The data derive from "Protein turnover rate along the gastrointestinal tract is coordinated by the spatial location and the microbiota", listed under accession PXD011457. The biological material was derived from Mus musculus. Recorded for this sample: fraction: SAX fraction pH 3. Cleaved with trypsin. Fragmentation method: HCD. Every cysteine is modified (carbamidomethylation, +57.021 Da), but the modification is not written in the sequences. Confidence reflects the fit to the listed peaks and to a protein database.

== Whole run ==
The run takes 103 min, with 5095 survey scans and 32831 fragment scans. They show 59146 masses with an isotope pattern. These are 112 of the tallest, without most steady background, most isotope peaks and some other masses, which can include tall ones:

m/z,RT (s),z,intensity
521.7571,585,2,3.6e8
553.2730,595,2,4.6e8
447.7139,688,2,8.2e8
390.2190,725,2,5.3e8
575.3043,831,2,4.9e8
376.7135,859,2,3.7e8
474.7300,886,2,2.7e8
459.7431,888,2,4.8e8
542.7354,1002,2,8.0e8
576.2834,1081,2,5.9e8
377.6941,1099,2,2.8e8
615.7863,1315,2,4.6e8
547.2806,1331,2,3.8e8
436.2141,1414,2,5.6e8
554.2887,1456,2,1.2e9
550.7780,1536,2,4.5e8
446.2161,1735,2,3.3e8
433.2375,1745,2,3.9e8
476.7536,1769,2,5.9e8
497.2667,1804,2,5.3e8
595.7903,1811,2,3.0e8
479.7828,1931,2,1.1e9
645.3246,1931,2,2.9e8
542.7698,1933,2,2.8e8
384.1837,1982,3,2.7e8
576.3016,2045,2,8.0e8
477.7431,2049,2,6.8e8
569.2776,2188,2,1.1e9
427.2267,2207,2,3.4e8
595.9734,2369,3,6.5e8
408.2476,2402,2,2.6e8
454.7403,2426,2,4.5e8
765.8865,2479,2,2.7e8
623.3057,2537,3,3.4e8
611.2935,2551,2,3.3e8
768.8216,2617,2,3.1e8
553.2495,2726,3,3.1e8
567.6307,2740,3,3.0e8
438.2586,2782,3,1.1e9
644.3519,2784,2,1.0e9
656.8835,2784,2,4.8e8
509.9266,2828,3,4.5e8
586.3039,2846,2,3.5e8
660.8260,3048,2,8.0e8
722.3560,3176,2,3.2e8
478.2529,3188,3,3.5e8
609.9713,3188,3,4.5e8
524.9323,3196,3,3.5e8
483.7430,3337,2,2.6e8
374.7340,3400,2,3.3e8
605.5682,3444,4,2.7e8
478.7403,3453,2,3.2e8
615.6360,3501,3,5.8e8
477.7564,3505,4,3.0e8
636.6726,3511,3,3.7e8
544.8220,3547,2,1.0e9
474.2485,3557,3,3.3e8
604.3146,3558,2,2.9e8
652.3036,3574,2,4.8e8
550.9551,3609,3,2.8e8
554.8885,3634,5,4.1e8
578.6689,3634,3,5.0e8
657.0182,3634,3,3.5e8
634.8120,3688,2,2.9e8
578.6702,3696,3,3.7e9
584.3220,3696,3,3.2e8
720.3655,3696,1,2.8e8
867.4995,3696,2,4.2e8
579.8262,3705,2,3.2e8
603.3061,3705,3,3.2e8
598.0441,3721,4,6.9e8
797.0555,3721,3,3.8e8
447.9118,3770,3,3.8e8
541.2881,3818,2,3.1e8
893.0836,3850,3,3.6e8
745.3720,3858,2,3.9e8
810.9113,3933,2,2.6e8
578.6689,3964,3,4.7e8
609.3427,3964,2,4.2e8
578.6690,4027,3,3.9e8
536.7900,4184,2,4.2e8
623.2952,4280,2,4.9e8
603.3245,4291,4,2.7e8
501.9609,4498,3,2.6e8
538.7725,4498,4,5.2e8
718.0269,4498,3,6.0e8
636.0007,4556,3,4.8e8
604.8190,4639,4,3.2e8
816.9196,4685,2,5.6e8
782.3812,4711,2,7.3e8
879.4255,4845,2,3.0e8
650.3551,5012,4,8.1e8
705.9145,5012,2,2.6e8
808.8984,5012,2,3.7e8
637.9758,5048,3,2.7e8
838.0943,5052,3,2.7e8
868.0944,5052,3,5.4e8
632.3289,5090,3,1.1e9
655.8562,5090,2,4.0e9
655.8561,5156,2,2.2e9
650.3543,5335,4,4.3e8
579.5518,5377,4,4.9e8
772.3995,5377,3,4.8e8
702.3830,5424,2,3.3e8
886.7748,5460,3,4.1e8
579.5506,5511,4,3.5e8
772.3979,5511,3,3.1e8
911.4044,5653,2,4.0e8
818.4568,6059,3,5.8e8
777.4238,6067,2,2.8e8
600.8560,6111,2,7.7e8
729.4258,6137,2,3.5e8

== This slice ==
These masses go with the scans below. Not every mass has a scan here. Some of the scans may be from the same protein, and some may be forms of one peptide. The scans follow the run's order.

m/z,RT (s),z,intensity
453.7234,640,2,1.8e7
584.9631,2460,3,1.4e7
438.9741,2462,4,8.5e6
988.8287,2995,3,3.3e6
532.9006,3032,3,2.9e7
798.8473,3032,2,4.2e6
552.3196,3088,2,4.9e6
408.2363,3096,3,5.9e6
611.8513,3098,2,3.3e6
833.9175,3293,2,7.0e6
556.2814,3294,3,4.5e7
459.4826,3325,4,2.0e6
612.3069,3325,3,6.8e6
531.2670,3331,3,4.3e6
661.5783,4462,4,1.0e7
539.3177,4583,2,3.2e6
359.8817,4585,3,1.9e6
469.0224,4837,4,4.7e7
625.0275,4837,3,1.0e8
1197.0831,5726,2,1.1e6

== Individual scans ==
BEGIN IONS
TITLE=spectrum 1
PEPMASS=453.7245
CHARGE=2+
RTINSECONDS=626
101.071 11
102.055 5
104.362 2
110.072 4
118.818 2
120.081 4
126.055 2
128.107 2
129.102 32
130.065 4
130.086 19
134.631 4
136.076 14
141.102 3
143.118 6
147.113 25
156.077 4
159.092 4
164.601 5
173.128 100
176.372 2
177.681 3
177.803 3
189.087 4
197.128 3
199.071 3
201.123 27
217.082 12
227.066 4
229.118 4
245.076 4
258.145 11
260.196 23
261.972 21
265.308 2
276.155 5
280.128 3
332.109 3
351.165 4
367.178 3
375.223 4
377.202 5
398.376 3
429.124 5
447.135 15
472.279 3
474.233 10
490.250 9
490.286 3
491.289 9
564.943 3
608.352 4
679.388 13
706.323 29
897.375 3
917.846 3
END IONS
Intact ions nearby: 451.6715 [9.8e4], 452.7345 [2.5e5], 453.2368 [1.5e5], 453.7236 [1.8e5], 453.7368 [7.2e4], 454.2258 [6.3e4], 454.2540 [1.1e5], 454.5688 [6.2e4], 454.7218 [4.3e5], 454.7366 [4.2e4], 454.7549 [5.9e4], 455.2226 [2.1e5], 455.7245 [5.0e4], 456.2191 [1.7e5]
What each peak is:
173.128,a2
129.102,y1-H2O
706.323,y6
201.123,b2
147.113,y1
260.196,y2
130.086,y1-NH3
447.135,int. SEDD
217.082,int. SE
490.250,y4
102.055,imm(E)
227.066,int. ED-H2O
189.087,int. SE-CO
245.076,int. ED
229.118,int. DL
375.223,y3
199.071,int. SE-H2O
332.109,int. SED
Best hit: TVSEDDLK
Confidence: 99%
Protein: Myosin light chain kinase, smooth muscle (Mylk, Q6PDN3)

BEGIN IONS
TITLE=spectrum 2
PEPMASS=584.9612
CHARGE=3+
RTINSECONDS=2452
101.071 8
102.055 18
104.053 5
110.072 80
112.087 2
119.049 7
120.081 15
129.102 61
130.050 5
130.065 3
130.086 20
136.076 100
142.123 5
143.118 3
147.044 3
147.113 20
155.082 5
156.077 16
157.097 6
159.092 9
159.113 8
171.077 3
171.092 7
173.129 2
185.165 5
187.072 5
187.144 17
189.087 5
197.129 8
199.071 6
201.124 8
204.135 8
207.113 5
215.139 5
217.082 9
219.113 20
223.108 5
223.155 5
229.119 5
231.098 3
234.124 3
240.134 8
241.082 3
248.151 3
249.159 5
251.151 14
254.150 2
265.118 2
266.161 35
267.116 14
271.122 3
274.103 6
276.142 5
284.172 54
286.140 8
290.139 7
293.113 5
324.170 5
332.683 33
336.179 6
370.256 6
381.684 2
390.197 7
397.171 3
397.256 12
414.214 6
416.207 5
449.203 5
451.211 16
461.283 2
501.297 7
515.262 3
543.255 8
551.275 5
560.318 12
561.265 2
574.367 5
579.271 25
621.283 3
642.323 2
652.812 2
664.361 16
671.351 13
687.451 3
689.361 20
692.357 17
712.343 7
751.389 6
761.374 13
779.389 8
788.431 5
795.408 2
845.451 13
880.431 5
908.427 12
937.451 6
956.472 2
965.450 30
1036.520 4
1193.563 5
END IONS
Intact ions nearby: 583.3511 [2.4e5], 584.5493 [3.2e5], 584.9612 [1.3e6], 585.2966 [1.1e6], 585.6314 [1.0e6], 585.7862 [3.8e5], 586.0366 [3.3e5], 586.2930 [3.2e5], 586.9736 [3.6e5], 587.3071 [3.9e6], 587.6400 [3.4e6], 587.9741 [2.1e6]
What each peak is:
136.076,imm(Y)
110.072,imm(H)
129.102,y1-H2O
284.172,y2
266.161,y2-H2O
965.450,b8
579.271,b4
689.361,y5
147.113,y1
130.086,y1-NH3
102.055,imm(E)
692.357,b5
451.211,b3
664.361,a5
251.151,int. IH
267.116,a2
671.351,y5-H2O
845.451,y7
761.374,b6-H2O
397.256,y3
560.318,y4
908.427,b7
217.082,int. SE
543.255,int. EYIH
779.389,b6
286.140,int. EGV
201.124,int. IS
101.071,imm(Q)
390.197,b6++
290.139,b4++
336.179,y5-H2O++
751.389,a6
414.214,int. YIH
937.451,a8
274.103,int. SEG
157.097,int. GV
199.071,int. SE-H2O
229.119,int. VE
1193.563,b10
788.431,y6
189.087,int. SE-CO
551.275,a4
880.431,a7
223.155,int. IH-CO
187.072,int. EG
449.203,int. GVEY
293.113,int. EY
416.207,int. MRQ
104.053,imm(M)
265.118,int. EY-CO
112.087,imm(R-NH3)
173.129,int. IS-CO
381.684,b6-NH3++
795.408,y13++
561.265,b4-H2O
Best hit: YMRQISEGVEYIHK
Confidence: 99%
Protein: Myosin light chain kinase, smooth muscle (Mylk, Q6PDN3)

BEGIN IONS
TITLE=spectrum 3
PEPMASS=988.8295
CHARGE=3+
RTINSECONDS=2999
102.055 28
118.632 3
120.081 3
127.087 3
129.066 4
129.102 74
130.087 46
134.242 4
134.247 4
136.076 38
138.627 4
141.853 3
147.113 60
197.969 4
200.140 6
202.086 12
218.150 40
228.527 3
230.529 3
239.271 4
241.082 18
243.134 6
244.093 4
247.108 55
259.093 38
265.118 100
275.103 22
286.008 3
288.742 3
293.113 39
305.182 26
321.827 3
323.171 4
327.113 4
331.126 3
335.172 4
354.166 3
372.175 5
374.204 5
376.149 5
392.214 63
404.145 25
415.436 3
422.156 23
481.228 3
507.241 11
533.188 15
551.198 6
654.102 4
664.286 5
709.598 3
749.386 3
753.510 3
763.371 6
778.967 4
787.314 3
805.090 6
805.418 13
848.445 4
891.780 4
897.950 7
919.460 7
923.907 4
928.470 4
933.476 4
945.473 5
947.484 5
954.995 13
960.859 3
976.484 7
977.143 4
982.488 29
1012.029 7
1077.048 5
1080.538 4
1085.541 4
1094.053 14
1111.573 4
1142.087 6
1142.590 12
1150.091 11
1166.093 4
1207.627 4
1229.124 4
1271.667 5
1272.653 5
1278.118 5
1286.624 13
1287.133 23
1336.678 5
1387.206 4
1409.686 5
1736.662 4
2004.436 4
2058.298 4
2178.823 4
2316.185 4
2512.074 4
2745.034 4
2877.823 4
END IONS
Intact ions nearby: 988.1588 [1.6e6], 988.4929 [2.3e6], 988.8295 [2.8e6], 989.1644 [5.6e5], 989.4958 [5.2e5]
What each peak is:
265.118,a2
129.102,y1-H2O
392.214,y4
147.113,y1
130.087,y1-NH3
218.150,y2
293.113,b2
259.093,int. EE
136.076,imm(Y)
982.488,p-H2O+++
102.055,a1
305.182,y3
404.145,b3-H2O
1287.133,b22++ isotope
422.156,b3
275.103,b2-H2O
241.082,int. EE-H2O
533.188,b4-H2O
1094.053,y20++
1286.624,b22++
507.241,y5
200.140,y2-H2O
551.198,b4
243.134,int. EL
374.204,y4-H2O
1278.118,b22-NH3++
945.473,y25+++
372.175,int. EEL
664.286,b5
244.093,int. QD
1085.541,y20-NH3++
354.166,int. EEL-H2O
331.126,int. QDS
Best hit: EYEELLASVRANN[+0.9840]RQQQQGLQDSSAK with an M+1 precursor
Confidence: 30%
Could also be: EYEELLASVRANNRQQ[+0.9840]QQGLQDSSAK with an M+1 precursor, 15%; EYEELLASVRANNRQ[+0.9840]QQQGLQDSSAK with an M+1 precursor, 15%; EYEELLASVRANNRQQQ[+0.9840]QGLQDSSAK with an M+1 precursor, 15%
Protein: Protein POF1B (Pof1b, Q8K4L4), if the peptide is right

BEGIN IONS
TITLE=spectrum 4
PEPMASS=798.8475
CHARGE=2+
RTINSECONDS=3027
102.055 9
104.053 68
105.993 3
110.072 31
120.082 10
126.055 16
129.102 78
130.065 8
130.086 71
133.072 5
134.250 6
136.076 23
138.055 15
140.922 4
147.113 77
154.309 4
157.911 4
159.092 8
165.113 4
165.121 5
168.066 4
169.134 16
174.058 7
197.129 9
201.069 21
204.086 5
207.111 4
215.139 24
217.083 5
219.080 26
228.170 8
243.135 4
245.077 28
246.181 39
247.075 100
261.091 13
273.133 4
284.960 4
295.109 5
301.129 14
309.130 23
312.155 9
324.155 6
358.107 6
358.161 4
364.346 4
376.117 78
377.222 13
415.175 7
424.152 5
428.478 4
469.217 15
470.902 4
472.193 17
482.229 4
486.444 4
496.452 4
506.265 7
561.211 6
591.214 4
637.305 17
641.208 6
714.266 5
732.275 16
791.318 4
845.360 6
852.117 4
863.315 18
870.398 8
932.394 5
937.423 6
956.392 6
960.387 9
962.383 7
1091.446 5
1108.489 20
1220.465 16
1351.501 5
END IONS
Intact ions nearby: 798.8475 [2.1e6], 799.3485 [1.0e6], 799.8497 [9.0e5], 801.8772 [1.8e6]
What each peak is:
247.075,b2
129.102,y1-H2O
376.117,b3
147.113,y1
130.086,y1-NH3
104.053,imm(M)
246.181,y2
110.072,imm(H)
245.077,int. DE
219.080,a2
215.139,int. EI-CO
309.130,int. GNH
136.076,imm(Y)
1108.489,y9
472.193,int. GNHY
637.305,y5
1220.465,b10
469.217,y7++
301.129,int. HY
261.091,int. ME
377.222,y3
102.055,imm(E)
960.387,b8
228.170,y2-H2O
506.265,y4
415.175,int. NHY
937.423,y7
561.211,int. HYME
358.107,b3-H2O
217.083,int. DE-CO
424.152,int. YME
295.109,int. YM
1351.501,b11
932.394,a8
273.133,int. HY-CO
243.135,int. EI
358.161,int. DEI
Best hit: MDEIGNHYMEMVK
Confidence: 99%
Protein: Protein POF1B (Pof1b, Q8K4L4)

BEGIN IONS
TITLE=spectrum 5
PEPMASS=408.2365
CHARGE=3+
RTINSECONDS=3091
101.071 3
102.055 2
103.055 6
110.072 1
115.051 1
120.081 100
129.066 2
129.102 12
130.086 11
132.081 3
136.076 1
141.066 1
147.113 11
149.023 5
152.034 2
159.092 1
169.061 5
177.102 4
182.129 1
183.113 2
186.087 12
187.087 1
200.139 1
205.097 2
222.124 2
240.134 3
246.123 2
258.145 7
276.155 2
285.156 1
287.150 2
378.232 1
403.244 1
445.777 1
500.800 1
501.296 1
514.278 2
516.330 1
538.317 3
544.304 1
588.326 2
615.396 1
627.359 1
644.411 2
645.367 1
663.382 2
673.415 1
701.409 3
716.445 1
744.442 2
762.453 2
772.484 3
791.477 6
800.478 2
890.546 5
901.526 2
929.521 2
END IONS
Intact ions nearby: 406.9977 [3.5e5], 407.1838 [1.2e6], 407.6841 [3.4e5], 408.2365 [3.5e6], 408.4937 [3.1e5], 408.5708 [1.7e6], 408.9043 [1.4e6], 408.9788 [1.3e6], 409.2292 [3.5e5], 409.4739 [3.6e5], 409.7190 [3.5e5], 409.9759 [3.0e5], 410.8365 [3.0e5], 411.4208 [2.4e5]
What each peak is:
120.081,imm(F)
186.087,int. GQ
129.102,y1-H2O
130.086,y1-NH3
147.113,y1
258.145,y2-H2O
791.477,y6
890.546,y7
177.102,a2
101.071,imm(Q)
538.317,y9++
276.155,y2
205.097,b2
102.055,imm(E)
644.411,y5
285.156,int. GQV
501.296,y8-NH3++
516.330,int. VFRL
500.800,y8-H2O++
403.244,int. VFR
187.087,b2-H2O
445.777,y7++
Best hit: FGQVFRLVEK
Confidence: 99%
Protein: Myosin light chain kinase, smooth muscle (Mylk, Q6PDN3)

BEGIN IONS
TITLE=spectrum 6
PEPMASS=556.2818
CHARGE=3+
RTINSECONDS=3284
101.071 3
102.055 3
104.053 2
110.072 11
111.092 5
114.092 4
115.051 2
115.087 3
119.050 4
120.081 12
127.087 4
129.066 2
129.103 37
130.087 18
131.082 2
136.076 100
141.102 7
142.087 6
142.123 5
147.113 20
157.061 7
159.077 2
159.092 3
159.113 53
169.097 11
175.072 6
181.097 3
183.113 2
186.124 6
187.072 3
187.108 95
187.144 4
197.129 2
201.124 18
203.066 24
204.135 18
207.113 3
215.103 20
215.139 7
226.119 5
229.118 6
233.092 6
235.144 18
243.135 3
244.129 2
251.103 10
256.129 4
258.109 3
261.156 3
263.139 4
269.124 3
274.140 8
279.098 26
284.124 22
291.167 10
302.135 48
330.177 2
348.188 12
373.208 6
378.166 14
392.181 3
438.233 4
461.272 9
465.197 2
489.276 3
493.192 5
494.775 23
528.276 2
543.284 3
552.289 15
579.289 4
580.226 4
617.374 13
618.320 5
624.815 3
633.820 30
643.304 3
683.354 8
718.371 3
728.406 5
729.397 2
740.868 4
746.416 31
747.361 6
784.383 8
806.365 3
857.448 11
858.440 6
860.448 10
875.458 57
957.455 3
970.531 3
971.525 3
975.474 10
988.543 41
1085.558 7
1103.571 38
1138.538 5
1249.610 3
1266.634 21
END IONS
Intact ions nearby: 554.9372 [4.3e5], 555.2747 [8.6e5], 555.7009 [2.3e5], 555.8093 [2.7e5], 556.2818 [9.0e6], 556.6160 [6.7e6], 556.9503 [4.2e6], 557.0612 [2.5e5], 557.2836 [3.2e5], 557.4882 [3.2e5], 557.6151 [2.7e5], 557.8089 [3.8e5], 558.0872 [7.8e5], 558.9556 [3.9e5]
What each peak is:
136.076,imm(Y)
187.108,b2
875.458,y8
159.113,a2
302.135,b3
988.543,y9
1103.571,y10
129.103,y1-H2O
746.416,y7
633.820,y11++
279.098,int. YD
203.066,int. SD
494.775,y9++
284.124,b3-H2O
1266.634,y11
215.103,int. DV
147.113,y1
201.124,int. DI-CO
130.087,y1-NH3
204.135,y2
235.144,int. VY-CO
552.289,y10++
378.166,int. DVY
617.374,y6
348.188,y4
169.097,b2-H2O
857.448,y8-H2O
251.103,int. YD-CO
291.167,y3
461.272,y5
683.354,y12++
784.383,y14++
274.140,a3
1085.558,y10-H2O
215.139,int. IE-CO
858.440,y8-NH3
175.072,int. SD-CO
229.118,int. DI
186.124,y2-H2O
728.406,y7-H2O
493.192,int. DVYD
263.139,int. VY
438.233,y8++
740.868,y13++
243.135,int. IE
102.055,imm(E)
971.525,y9-NH3
1249.610,y11-NH3
970.531,y9-H2O
624.815,y11-H2O++
543.284,y10-H2O++
392.181,int. YDI
330.177,y4-H2O
465.197,int. SDVY
528.276,int. IEER
Best hit: VSDVYDIEERLGSGK
Confidence: 99%
Protein: Myosin light chain kinase, smooth muscle (Mylk, Q6PDN3)

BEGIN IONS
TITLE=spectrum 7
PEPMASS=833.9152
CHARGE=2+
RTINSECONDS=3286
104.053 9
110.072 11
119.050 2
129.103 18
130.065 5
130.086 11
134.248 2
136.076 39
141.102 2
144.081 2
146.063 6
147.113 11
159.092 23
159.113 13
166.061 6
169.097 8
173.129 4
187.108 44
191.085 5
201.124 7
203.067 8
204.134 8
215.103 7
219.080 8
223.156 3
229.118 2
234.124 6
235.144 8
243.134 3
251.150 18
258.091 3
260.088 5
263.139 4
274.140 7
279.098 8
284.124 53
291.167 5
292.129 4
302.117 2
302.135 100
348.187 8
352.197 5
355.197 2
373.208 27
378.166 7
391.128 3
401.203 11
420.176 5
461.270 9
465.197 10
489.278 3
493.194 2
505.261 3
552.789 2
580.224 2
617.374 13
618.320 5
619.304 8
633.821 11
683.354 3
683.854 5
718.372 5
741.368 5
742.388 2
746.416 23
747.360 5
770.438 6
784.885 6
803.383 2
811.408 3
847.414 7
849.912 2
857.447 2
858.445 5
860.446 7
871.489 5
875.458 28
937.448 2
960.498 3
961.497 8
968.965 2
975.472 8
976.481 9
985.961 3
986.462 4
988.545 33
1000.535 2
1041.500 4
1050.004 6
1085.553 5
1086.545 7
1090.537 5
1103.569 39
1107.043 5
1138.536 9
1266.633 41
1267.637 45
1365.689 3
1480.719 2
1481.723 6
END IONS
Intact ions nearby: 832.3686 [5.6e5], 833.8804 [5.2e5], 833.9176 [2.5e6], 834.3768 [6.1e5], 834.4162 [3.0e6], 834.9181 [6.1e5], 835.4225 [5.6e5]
Same neutral mass as scan 6, in a different charge state and at about the same time. Shared peaks include scan 6's y6, y7, y8, y9, y10, y11, y11++ and y12++.
What each peak is:
302.135,b3
284.124,b3-H2O
1267.637,y11 isotope
187.108,b2
1266.633,y11
136.076,imm(Y)
1103.569,y10
988.545,y9
875.458,y8
373.208,a4
746.416,y7
129.103,y1-H2O
617.374,y6
159.113,a2
147.113,y1
633.821,y11++
401.203,b4
130.086,y1-NH3
465.197,int. SDVY
461.270,y5
169.097,b2-H2O
204.134,y2
348.187,y4
235.144,int. VY-CO
279.098,int. YD
203.067,int. SD
1086.545,y10-NH3
201.124,int. DI-CO
274.140,a3
215.103,int. DV
378.166,int. DVY
1085.553,y10-H2O
291.167,y3
263.139,int. VY
243.134,int. IE
1365.689,y12
683.354,y12++
1480.719,y13
493.194,int. DVYD
229.118,int. DI
857.447,y8-H2O
Best hit: VSDVYDIEERLGSGK
Confidence: 99%
Protein: Myosin light chain kinase, smooth muscle (Mylk, Q6PDN3)
Looks chimeric with: MSGDWELEVNGTEAK [z=2] - b2 219.080, b4 391.128, y5 505.261, y6 619.304, y7 718.372, y8 847.414, y9 960.498

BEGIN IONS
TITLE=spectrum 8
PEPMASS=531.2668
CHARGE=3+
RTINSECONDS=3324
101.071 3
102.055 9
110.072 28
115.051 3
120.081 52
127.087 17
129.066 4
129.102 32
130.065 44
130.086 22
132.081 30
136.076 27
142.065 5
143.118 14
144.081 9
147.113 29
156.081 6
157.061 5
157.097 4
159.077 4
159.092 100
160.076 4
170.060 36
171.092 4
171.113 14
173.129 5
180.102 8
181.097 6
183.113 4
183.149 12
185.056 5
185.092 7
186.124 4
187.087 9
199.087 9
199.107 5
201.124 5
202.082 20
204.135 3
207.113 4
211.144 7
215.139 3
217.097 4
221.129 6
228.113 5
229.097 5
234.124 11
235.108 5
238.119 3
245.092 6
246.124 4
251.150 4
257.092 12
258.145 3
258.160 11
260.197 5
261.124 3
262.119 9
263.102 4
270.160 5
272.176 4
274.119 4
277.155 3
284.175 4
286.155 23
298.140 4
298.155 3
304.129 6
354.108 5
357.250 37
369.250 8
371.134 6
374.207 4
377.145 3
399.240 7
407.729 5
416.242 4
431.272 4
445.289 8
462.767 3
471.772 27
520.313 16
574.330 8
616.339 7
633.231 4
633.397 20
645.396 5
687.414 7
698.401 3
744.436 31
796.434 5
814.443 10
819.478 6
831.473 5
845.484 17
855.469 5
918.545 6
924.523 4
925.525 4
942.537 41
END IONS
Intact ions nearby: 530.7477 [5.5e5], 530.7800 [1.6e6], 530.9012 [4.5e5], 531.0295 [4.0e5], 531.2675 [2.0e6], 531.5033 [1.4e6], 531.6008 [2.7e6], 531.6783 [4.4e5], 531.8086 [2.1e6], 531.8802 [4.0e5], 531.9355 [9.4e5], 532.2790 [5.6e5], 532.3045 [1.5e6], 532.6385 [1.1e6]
What each peak is:
159.092,imm(W)
120.081,imm(F)
942.537,y9
129.102,y1-H2O
744.436,y7
147.113,y1
471.772,y9++
130.086,y1-NH3
845.484,y8
102.055,imm(E)
574.330,y5
445.289,y4
687.414,y6
371.134,b3-NH3
201.124,y2-NH3
925.525,y9-H2O isotope
246.124,a2
274.119,b2
633.231,b5-NH3
924.523,y9-H2O
462.767,y9-H2O++
377.145,int. NFD
Best hit: WSNFDPTGLERAAK
Confidence: 99%
Protein: ATPase family AAA domain-containing protein 3A (Atad3a, Q925I1)

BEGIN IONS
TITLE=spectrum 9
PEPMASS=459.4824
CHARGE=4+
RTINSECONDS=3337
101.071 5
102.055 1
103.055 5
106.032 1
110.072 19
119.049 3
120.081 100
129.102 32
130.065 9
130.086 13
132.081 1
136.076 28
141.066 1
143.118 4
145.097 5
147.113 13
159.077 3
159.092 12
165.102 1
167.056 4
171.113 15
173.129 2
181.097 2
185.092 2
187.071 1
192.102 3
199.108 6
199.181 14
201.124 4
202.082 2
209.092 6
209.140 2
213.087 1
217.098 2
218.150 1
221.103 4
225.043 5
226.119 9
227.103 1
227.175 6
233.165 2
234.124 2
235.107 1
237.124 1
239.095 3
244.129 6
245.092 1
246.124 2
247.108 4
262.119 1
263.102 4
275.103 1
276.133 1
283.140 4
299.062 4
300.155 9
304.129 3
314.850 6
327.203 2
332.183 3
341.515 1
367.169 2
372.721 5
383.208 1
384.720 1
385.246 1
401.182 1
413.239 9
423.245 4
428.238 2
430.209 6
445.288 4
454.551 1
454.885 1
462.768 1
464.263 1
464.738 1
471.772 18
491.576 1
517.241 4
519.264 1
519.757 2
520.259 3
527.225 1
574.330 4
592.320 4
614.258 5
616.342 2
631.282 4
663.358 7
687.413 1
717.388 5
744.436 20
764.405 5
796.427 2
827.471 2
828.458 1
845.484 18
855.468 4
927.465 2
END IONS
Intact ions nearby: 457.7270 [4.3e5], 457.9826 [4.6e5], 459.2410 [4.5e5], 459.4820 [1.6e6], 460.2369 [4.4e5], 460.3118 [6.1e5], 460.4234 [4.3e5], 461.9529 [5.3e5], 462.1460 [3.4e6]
Against scan 8, the neutral mass is about 243.12 Da heavier. Shared peaks include scan 8's y1, y4, y5, y6, y7, y8 and y9++. Shifted by that mass: that scan's b2 to 517.241 (b4 here).
What each peak is:
120.081,imm(F)
129.102,y1-H2O
744.436,y7
471.772,y9++
845.484,y8
171.113,int. GL
130.086,y1-NH3
147.113,y1
159.092,imm(W)
226.119,b2-H2O
300.155,int. GLE
199.108,int. PT
244.129,b2
314.850,y9+++
430.209,b3
372.721,y7++
614.258,b5-NH3
145.097,y3++
423.245,y8++
445.288,y4
263.102,int. FD
143.118,int. GL-CO
201.124,y2-NH3
574.330,y5
517.241,b4
631.282,b5
159.077,int. TG
202.082,int. SN
185.092,int. DP-CO
181.097,int. PT-H2O
827.471,y8-H2O
234.124,int. NF-CO
102.055,imm(E)
218.150,y2
235.107,int. FD-CO
262.119,int. NF
828.458,y8-NH3
141.066,int. TG-H2O
687.413,y6
213.087,int. DP
462.768,y9-H2O++
227.103,b2-NH3
Best hit: DKWSNFDPTGLERAAK
Confidence: 99%
Protein: ATPase family AAA domain-containing protein 3A (Atad3a, Q925I1)

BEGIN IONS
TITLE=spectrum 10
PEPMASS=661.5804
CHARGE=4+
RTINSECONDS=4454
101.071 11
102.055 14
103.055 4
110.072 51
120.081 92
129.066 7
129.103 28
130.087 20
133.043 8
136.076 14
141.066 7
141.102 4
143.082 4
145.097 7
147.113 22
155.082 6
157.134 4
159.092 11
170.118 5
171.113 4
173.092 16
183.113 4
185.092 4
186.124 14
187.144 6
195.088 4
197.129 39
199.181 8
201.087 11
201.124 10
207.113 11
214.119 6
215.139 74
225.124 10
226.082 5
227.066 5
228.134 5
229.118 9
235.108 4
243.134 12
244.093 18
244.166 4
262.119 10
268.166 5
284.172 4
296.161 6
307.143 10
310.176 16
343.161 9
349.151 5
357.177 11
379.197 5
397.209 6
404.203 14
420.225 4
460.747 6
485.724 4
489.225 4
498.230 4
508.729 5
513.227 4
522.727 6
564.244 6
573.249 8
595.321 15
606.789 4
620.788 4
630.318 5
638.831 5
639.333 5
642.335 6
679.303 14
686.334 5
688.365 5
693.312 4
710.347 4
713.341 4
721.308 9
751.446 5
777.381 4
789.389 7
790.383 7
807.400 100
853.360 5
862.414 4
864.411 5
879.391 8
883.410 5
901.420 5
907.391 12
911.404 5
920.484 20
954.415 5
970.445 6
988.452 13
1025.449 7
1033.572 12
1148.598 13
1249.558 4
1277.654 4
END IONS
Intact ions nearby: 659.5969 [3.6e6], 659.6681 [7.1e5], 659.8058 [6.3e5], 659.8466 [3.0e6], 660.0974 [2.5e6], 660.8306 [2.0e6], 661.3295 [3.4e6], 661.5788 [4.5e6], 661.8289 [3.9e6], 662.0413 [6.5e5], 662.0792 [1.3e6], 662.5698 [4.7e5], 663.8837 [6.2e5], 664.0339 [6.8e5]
What each peak is:
807.400,y6
120.081,imm(F)
215.139,a2
129.103,y1-H2O
147.113,y1
920.484,y7
130.087,y1-NH3
244.093,int. QD
173.092,int. AT
310.176,y2
595.321,y4
136.076,imm(Y)
404.203,y6++
102.055,a1
186.124,int. NV-CO
988.452,b9-H2O
1148.598,y9
1033.572,y8
243.134,b2
357.177,b6-H2O++
101.071,imm(Q)
207.113,int. SF-CO
262.119,int. FN
225.124,b2-H2O
201.124,int. DL-CO
229.118,int. DL
343.161,int. VQD
133.043,imm(C(cam))
789.389,y6-H2O
145.097,int. AT-CO
155.082,int. AT-H2O
460.747,y7++
296.161,b3-H2O
214.119,int. NV
564.244,int. DREY
397.209,b4-H2O
639.333,y10++ isotope
228.134,int. VQ
901.420,b8-H2O
688.365,y11++
349.151,int. SFN
638.831,y10++
630.318,y10-NH3++
498.230,int. PDRE
713.341,b6-H2O
235.108,int. SF
1249.558,b11-H2O
710.347,y5
489.225,int. ATCR
Best hit: ELATCRSTSFNVQDLLPDREYK with an M+1 precursor
Confidence: 98%
Protein: Myosin light chain kinase, smooth muscle (Mylk, Q6PDN3)

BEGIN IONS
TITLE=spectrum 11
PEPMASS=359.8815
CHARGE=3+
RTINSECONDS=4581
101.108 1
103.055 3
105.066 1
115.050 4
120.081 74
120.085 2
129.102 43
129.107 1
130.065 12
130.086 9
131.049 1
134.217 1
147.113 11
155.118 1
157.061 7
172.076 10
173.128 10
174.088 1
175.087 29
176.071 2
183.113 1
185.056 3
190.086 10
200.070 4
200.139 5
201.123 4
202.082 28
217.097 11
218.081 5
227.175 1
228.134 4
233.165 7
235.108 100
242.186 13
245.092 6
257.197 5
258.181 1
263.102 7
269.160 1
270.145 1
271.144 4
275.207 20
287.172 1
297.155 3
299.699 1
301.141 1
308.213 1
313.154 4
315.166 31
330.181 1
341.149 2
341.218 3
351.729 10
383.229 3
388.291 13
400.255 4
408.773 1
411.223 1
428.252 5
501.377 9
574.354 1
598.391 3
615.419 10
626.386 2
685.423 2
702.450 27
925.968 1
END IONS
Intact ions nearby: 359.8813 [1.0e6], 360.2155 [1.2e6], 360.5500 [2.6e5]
What each peak is:
235.108,a2
120.081,imm(F)
129.102,y1-H2O
315.166,int. ISN
202.082,int. SN
702.450,y6
275.207,y2
388.291,y3
242.186,int. LK
147.113,y1
351.729,y6++
615.419,y5
173.128,int. IS-CO
130.086,y1-NH3
501.377,y4
263.102,b2
245.092,b2-H2O
200.139,int. NL-CO
428.252,int. ISNL
257.197,y2-H2O
228.134,int. NL
201.123,int. IS
297.155,int. ISN-H2O
598.391,y5-NH3
341.218,int. NLL
685.423,y6-NH3
299.699,y5-NH3++
308.213,y5++
174.088,int. SN-CO
258.181,y2-NH3
101.108,imm(K)
183.113,int. IS-H2O
227.175,int. LL
Best hit: DFISNLLKK
Confidence: 99%
Protein: Myosin light chain kinase, smooth muscle (Mylk, Q6PDN3)

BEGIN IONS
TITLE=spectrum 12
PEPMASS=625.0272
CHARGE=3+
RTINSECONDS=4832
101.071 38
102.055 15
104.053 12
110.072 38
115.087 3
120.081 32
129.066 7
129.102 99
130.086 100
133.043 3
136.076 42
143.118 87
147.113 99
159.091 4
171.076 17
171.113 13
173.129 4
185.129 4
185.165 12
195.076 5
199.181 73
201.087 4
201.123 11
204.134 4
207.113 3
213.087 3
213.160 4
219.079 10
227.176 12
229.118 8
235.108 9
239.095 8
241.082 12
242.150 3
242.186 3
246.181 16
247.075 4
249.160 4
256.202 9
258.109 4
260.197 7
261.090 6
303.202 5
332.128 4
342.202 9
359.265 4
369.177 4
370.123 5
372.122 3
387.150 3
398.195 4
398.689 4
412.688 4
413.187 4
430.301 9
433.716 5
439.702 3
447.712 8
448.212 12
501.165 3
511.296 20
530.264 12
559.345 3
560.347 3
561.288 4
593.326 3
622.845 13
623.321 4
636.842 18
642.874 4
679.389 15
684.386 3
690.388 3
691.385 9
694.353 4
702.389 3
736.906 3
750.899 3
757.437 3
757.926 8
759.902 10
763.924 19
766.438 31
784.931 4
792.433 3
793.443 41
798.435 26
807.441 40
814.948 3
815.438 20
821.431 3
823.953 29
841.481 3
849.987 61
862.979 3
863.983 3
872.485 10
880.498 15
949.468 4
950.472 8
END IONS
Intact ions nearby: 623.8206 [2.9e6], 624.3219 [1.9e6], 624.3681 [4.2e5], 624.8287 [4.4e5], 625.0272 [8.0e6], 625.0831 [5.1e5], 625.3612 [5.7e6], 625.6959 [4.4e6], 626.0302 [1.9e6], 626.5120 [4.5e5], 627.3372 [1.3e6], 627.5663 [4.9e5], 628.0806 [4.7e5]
What each peak is:
130.086,y1-NH3
147.113,y1
129.102,y1-H2O
199.181,a2
807.441,b15++
120.081,imm(F)
766.438,y14++
823.953,y15++
798.435,b15-H2O++
511.296,y14+++
815.438,y15-NH3++
763.924,b14++
102.055,imm(E)
880.498,y16++
227.176,b2
342.202,b3
691.385,b12-NH3++
757.926,y14-NH3++
260.197,y2
642.874,b11++
242.186,y2-H2O
863.983,b16++
757.437,y14-H2O++
242.150,int. GLA
684.386,y13-NH3++
814.948,y15-H2O++
Best hit: LIDFGLARRLENAGSLK
Confidence: 90%
Protein: Myosin light chain kinase, smooth muscle (Mylk, Q6PDN3)

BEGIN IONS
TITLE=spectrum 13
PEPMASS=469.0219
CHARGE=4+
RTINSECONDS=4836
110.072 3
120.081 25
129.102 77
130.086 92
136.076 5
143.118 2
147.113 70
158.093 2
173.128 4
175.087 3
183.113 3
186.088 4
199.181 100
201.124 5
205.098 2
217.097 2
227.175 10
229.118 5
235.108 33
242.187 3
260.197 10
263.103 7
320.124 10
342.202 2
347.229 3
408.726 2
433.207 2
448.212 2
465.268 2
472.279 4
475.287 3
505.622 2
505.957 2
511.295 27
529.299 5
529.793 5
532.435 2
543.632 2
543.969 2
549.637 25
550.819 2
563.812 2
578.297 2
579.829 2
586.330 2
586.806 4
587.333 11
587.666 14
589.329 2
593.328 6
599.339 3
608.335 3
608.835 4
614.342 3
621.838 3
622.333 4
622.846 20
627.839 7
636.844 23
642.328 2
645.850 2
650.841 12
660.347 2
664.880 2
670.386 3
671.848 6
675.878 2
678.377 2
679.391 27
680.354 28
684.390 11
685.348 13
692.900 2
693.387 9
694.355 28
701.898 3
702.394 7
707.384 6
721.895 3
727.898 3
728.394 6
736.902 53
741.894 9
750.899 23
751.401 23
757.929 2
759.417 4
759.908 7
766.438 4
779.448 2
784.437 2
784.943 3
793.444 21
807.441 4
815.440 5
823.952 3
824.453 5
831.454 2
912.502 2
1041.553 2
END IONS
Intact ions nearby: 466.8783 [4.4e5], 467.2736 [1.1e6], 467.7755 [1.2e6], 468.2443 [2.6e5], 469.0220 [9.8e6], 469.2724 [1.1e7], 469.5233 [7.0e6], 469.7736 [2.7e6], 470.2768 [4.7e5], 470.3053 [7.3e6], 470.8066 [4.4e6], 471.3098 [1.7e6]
The same neutral mass as scan 12, in a different charge state and at about the same time. Recurring here: scan 12's b2, b3, b15++, y1, y2, y14++, y14+++ and y15++.
What each peak is:
199.181,a2
130.086,y1-NH3
129.102,y1-H2O
147.113,y1
235.108,int. DF-CO
511.295,y14+++
120.081,imm(F)
549.637,y15+++
587.666,y16+++ isotope
587.333,y16+++
684.390,y13-NH3++
260.197,y2
320.124,int. DFG
227.175,b2
263.103,int. DF
229.118,int. ID
201.124,int. SL
824.453,y15++ isotope
815.440,y15-NH3++
807.441,b15++
173.128,int. SL-CO
766.438,y14++
186.088,int. NA
823.952,y15++
242.187,y2-H2O
599.339,y11-NH3++
475.287,y5
183.113,int. SL-H2O
347.229,y3
757.929,y14-NH3++
589.329,y6
433.207,int. IDFG
205.098,int. FG
831.454,y8
342.202,b3
158.093,int. NA-CO
692.900,y13++
Best hit: LIDFGLARRLENAGSLK
Confidence: 99%
Protein: Myosin light chain kinase, smooth muscle (Mylk, Q6PDN3)

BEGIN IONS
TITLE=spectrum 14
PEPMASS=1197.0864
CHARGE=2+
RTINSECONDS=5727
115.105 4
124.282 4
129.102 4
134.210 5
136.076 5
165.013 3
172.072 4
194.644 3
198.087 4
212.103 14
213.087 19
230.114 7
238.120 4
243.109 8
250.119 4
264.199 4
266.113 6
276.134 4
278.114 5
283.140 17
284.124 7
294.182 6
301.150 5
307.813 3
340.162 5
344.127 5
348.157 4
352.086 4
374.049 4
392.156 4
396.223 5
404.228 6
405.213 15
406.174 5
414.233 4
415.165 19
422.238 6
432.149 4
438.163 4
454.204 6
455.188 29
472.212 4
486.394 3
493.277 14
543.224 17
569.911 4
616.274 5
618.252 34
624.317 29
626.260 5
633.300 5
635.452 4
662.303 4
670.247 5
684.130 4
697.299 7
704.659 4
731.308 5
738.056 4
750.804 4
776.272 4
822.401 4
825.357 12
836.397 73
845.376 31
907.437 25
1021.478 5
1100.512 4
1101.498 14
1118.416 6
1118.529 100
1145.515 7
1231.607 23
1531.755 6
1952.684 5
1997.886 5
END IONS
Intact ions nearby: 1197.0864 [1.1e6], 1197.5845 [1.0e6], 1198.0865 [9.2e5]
What each peak is:
1118.529,y10
836.397,y7
618.252,b6-NH3
845.376,b8-NH3
624.317,y5
455.188,b5-NH3
907.437,y8
1231.607,y11
213.087,b2-NH3
415.165,int. APDM
283.140,b3-H2O
543.224,int. PDMAQ
405.213,y3-NH3
1101.498,y10-NH3
212.103,b2-H2O
493.277,y4
243.109,int. AGN
284.124,b3-NH3
230.114,b2
1145.515,b11-NH3
422.238,y3
294.182,y2
1531.755,y14
454.204,b5-H2O
404.228,y3-H2O
626.260,int. PNAPDM
406.174,int. AGNY
344.127,int. PDM
136.076,imm(Y)
731.308,b7-H2O
340.162,b4-H2O
278.114,int. NY
396.223,int. LPNA
1021.478,y9
301.150,b3
129.102,y1-H2O
472.212,b5
414.233,int. LSNV
1100.512,y10-H2O
250.119,int. NY-CO
392.156,int. NYN
172.072,int. GN
276.134,int. QF
Best hit: QTAGNYNLSNVLPNAPDMAQFK
Confidence: 99%
Protein: ADP-ribosylation factor GTPase-activating protein 3 (Arfgap3, Q9D8S3)

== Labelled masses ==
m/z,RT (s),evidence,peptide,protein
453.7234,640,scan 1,TVSEDDLK,Mylk
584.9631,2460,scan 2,YMRQISEGVEYIHK,Mylk
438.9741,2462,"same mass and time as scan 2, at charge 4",YMRQISEGVEYIHK,Mylk
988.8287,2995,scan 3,EYEELLASVRANN[+0.9840]RQQQQGLQDSSAK with an M+1 precursor (only a guess),"Pof1b, if the peptide is right"
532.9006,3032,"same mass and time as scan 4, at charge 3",MDEIGNHYMEMVK,Pof1b
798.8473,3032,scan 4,MDEIGNHYMEMVK,Pof1b
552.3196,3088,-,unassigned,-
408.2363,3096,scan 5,FGQVFRLVEK,Mylk
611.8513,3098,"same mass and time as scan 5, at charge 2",FGQVFRLVEK,Mylk
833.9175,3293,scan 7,VSDVYDIEERLGSGK,Mylk
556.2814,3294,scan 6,VSDVYDIEERLGSGK,Mylk
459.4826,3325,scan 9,DKWSNFDPTGLERAAK,Atad3a
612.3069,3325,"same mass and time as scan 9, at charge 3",DKWSNFDPTGLERAAK,Atad3a
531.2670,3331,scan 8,WSNFDPTGLERAAK,Atad3a
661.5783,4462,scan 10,ELATCRSTSFNVQDLLPDREYK with an M+1 precursor,Mylk
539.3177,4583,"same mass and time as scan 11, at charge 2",DFISNLLKK,Mylk
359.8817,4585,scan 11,DFISNLLKK,Mylk
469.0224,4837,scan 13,LIDFGLARRLENAGSLK,Mylk
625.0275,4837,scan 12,LIDFGLARRLENAGSLK,Mylk
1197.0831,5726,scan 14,QTAGNYNLSNVLPNAPDMAQFK,Arfgap3

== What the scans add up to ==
- Scans 1, 2, 5, 6, 7, 10, 11, 12 and 13: 7 peptides of Myosin light chain kinase, smooth muscle (Mylk, Q6PDN3). These scans cover residues 897-904, 1402-1423, 1482-1506, 1587-1600, 1625-1641 and 1716-1724 of its 1941 residues.
- Scans 8 and 9: 2 peptides of ATPase family AAA domain-containing protein 3A (Atad3a, Q925I1). These scans cover residues 44-59 of its 591 residues.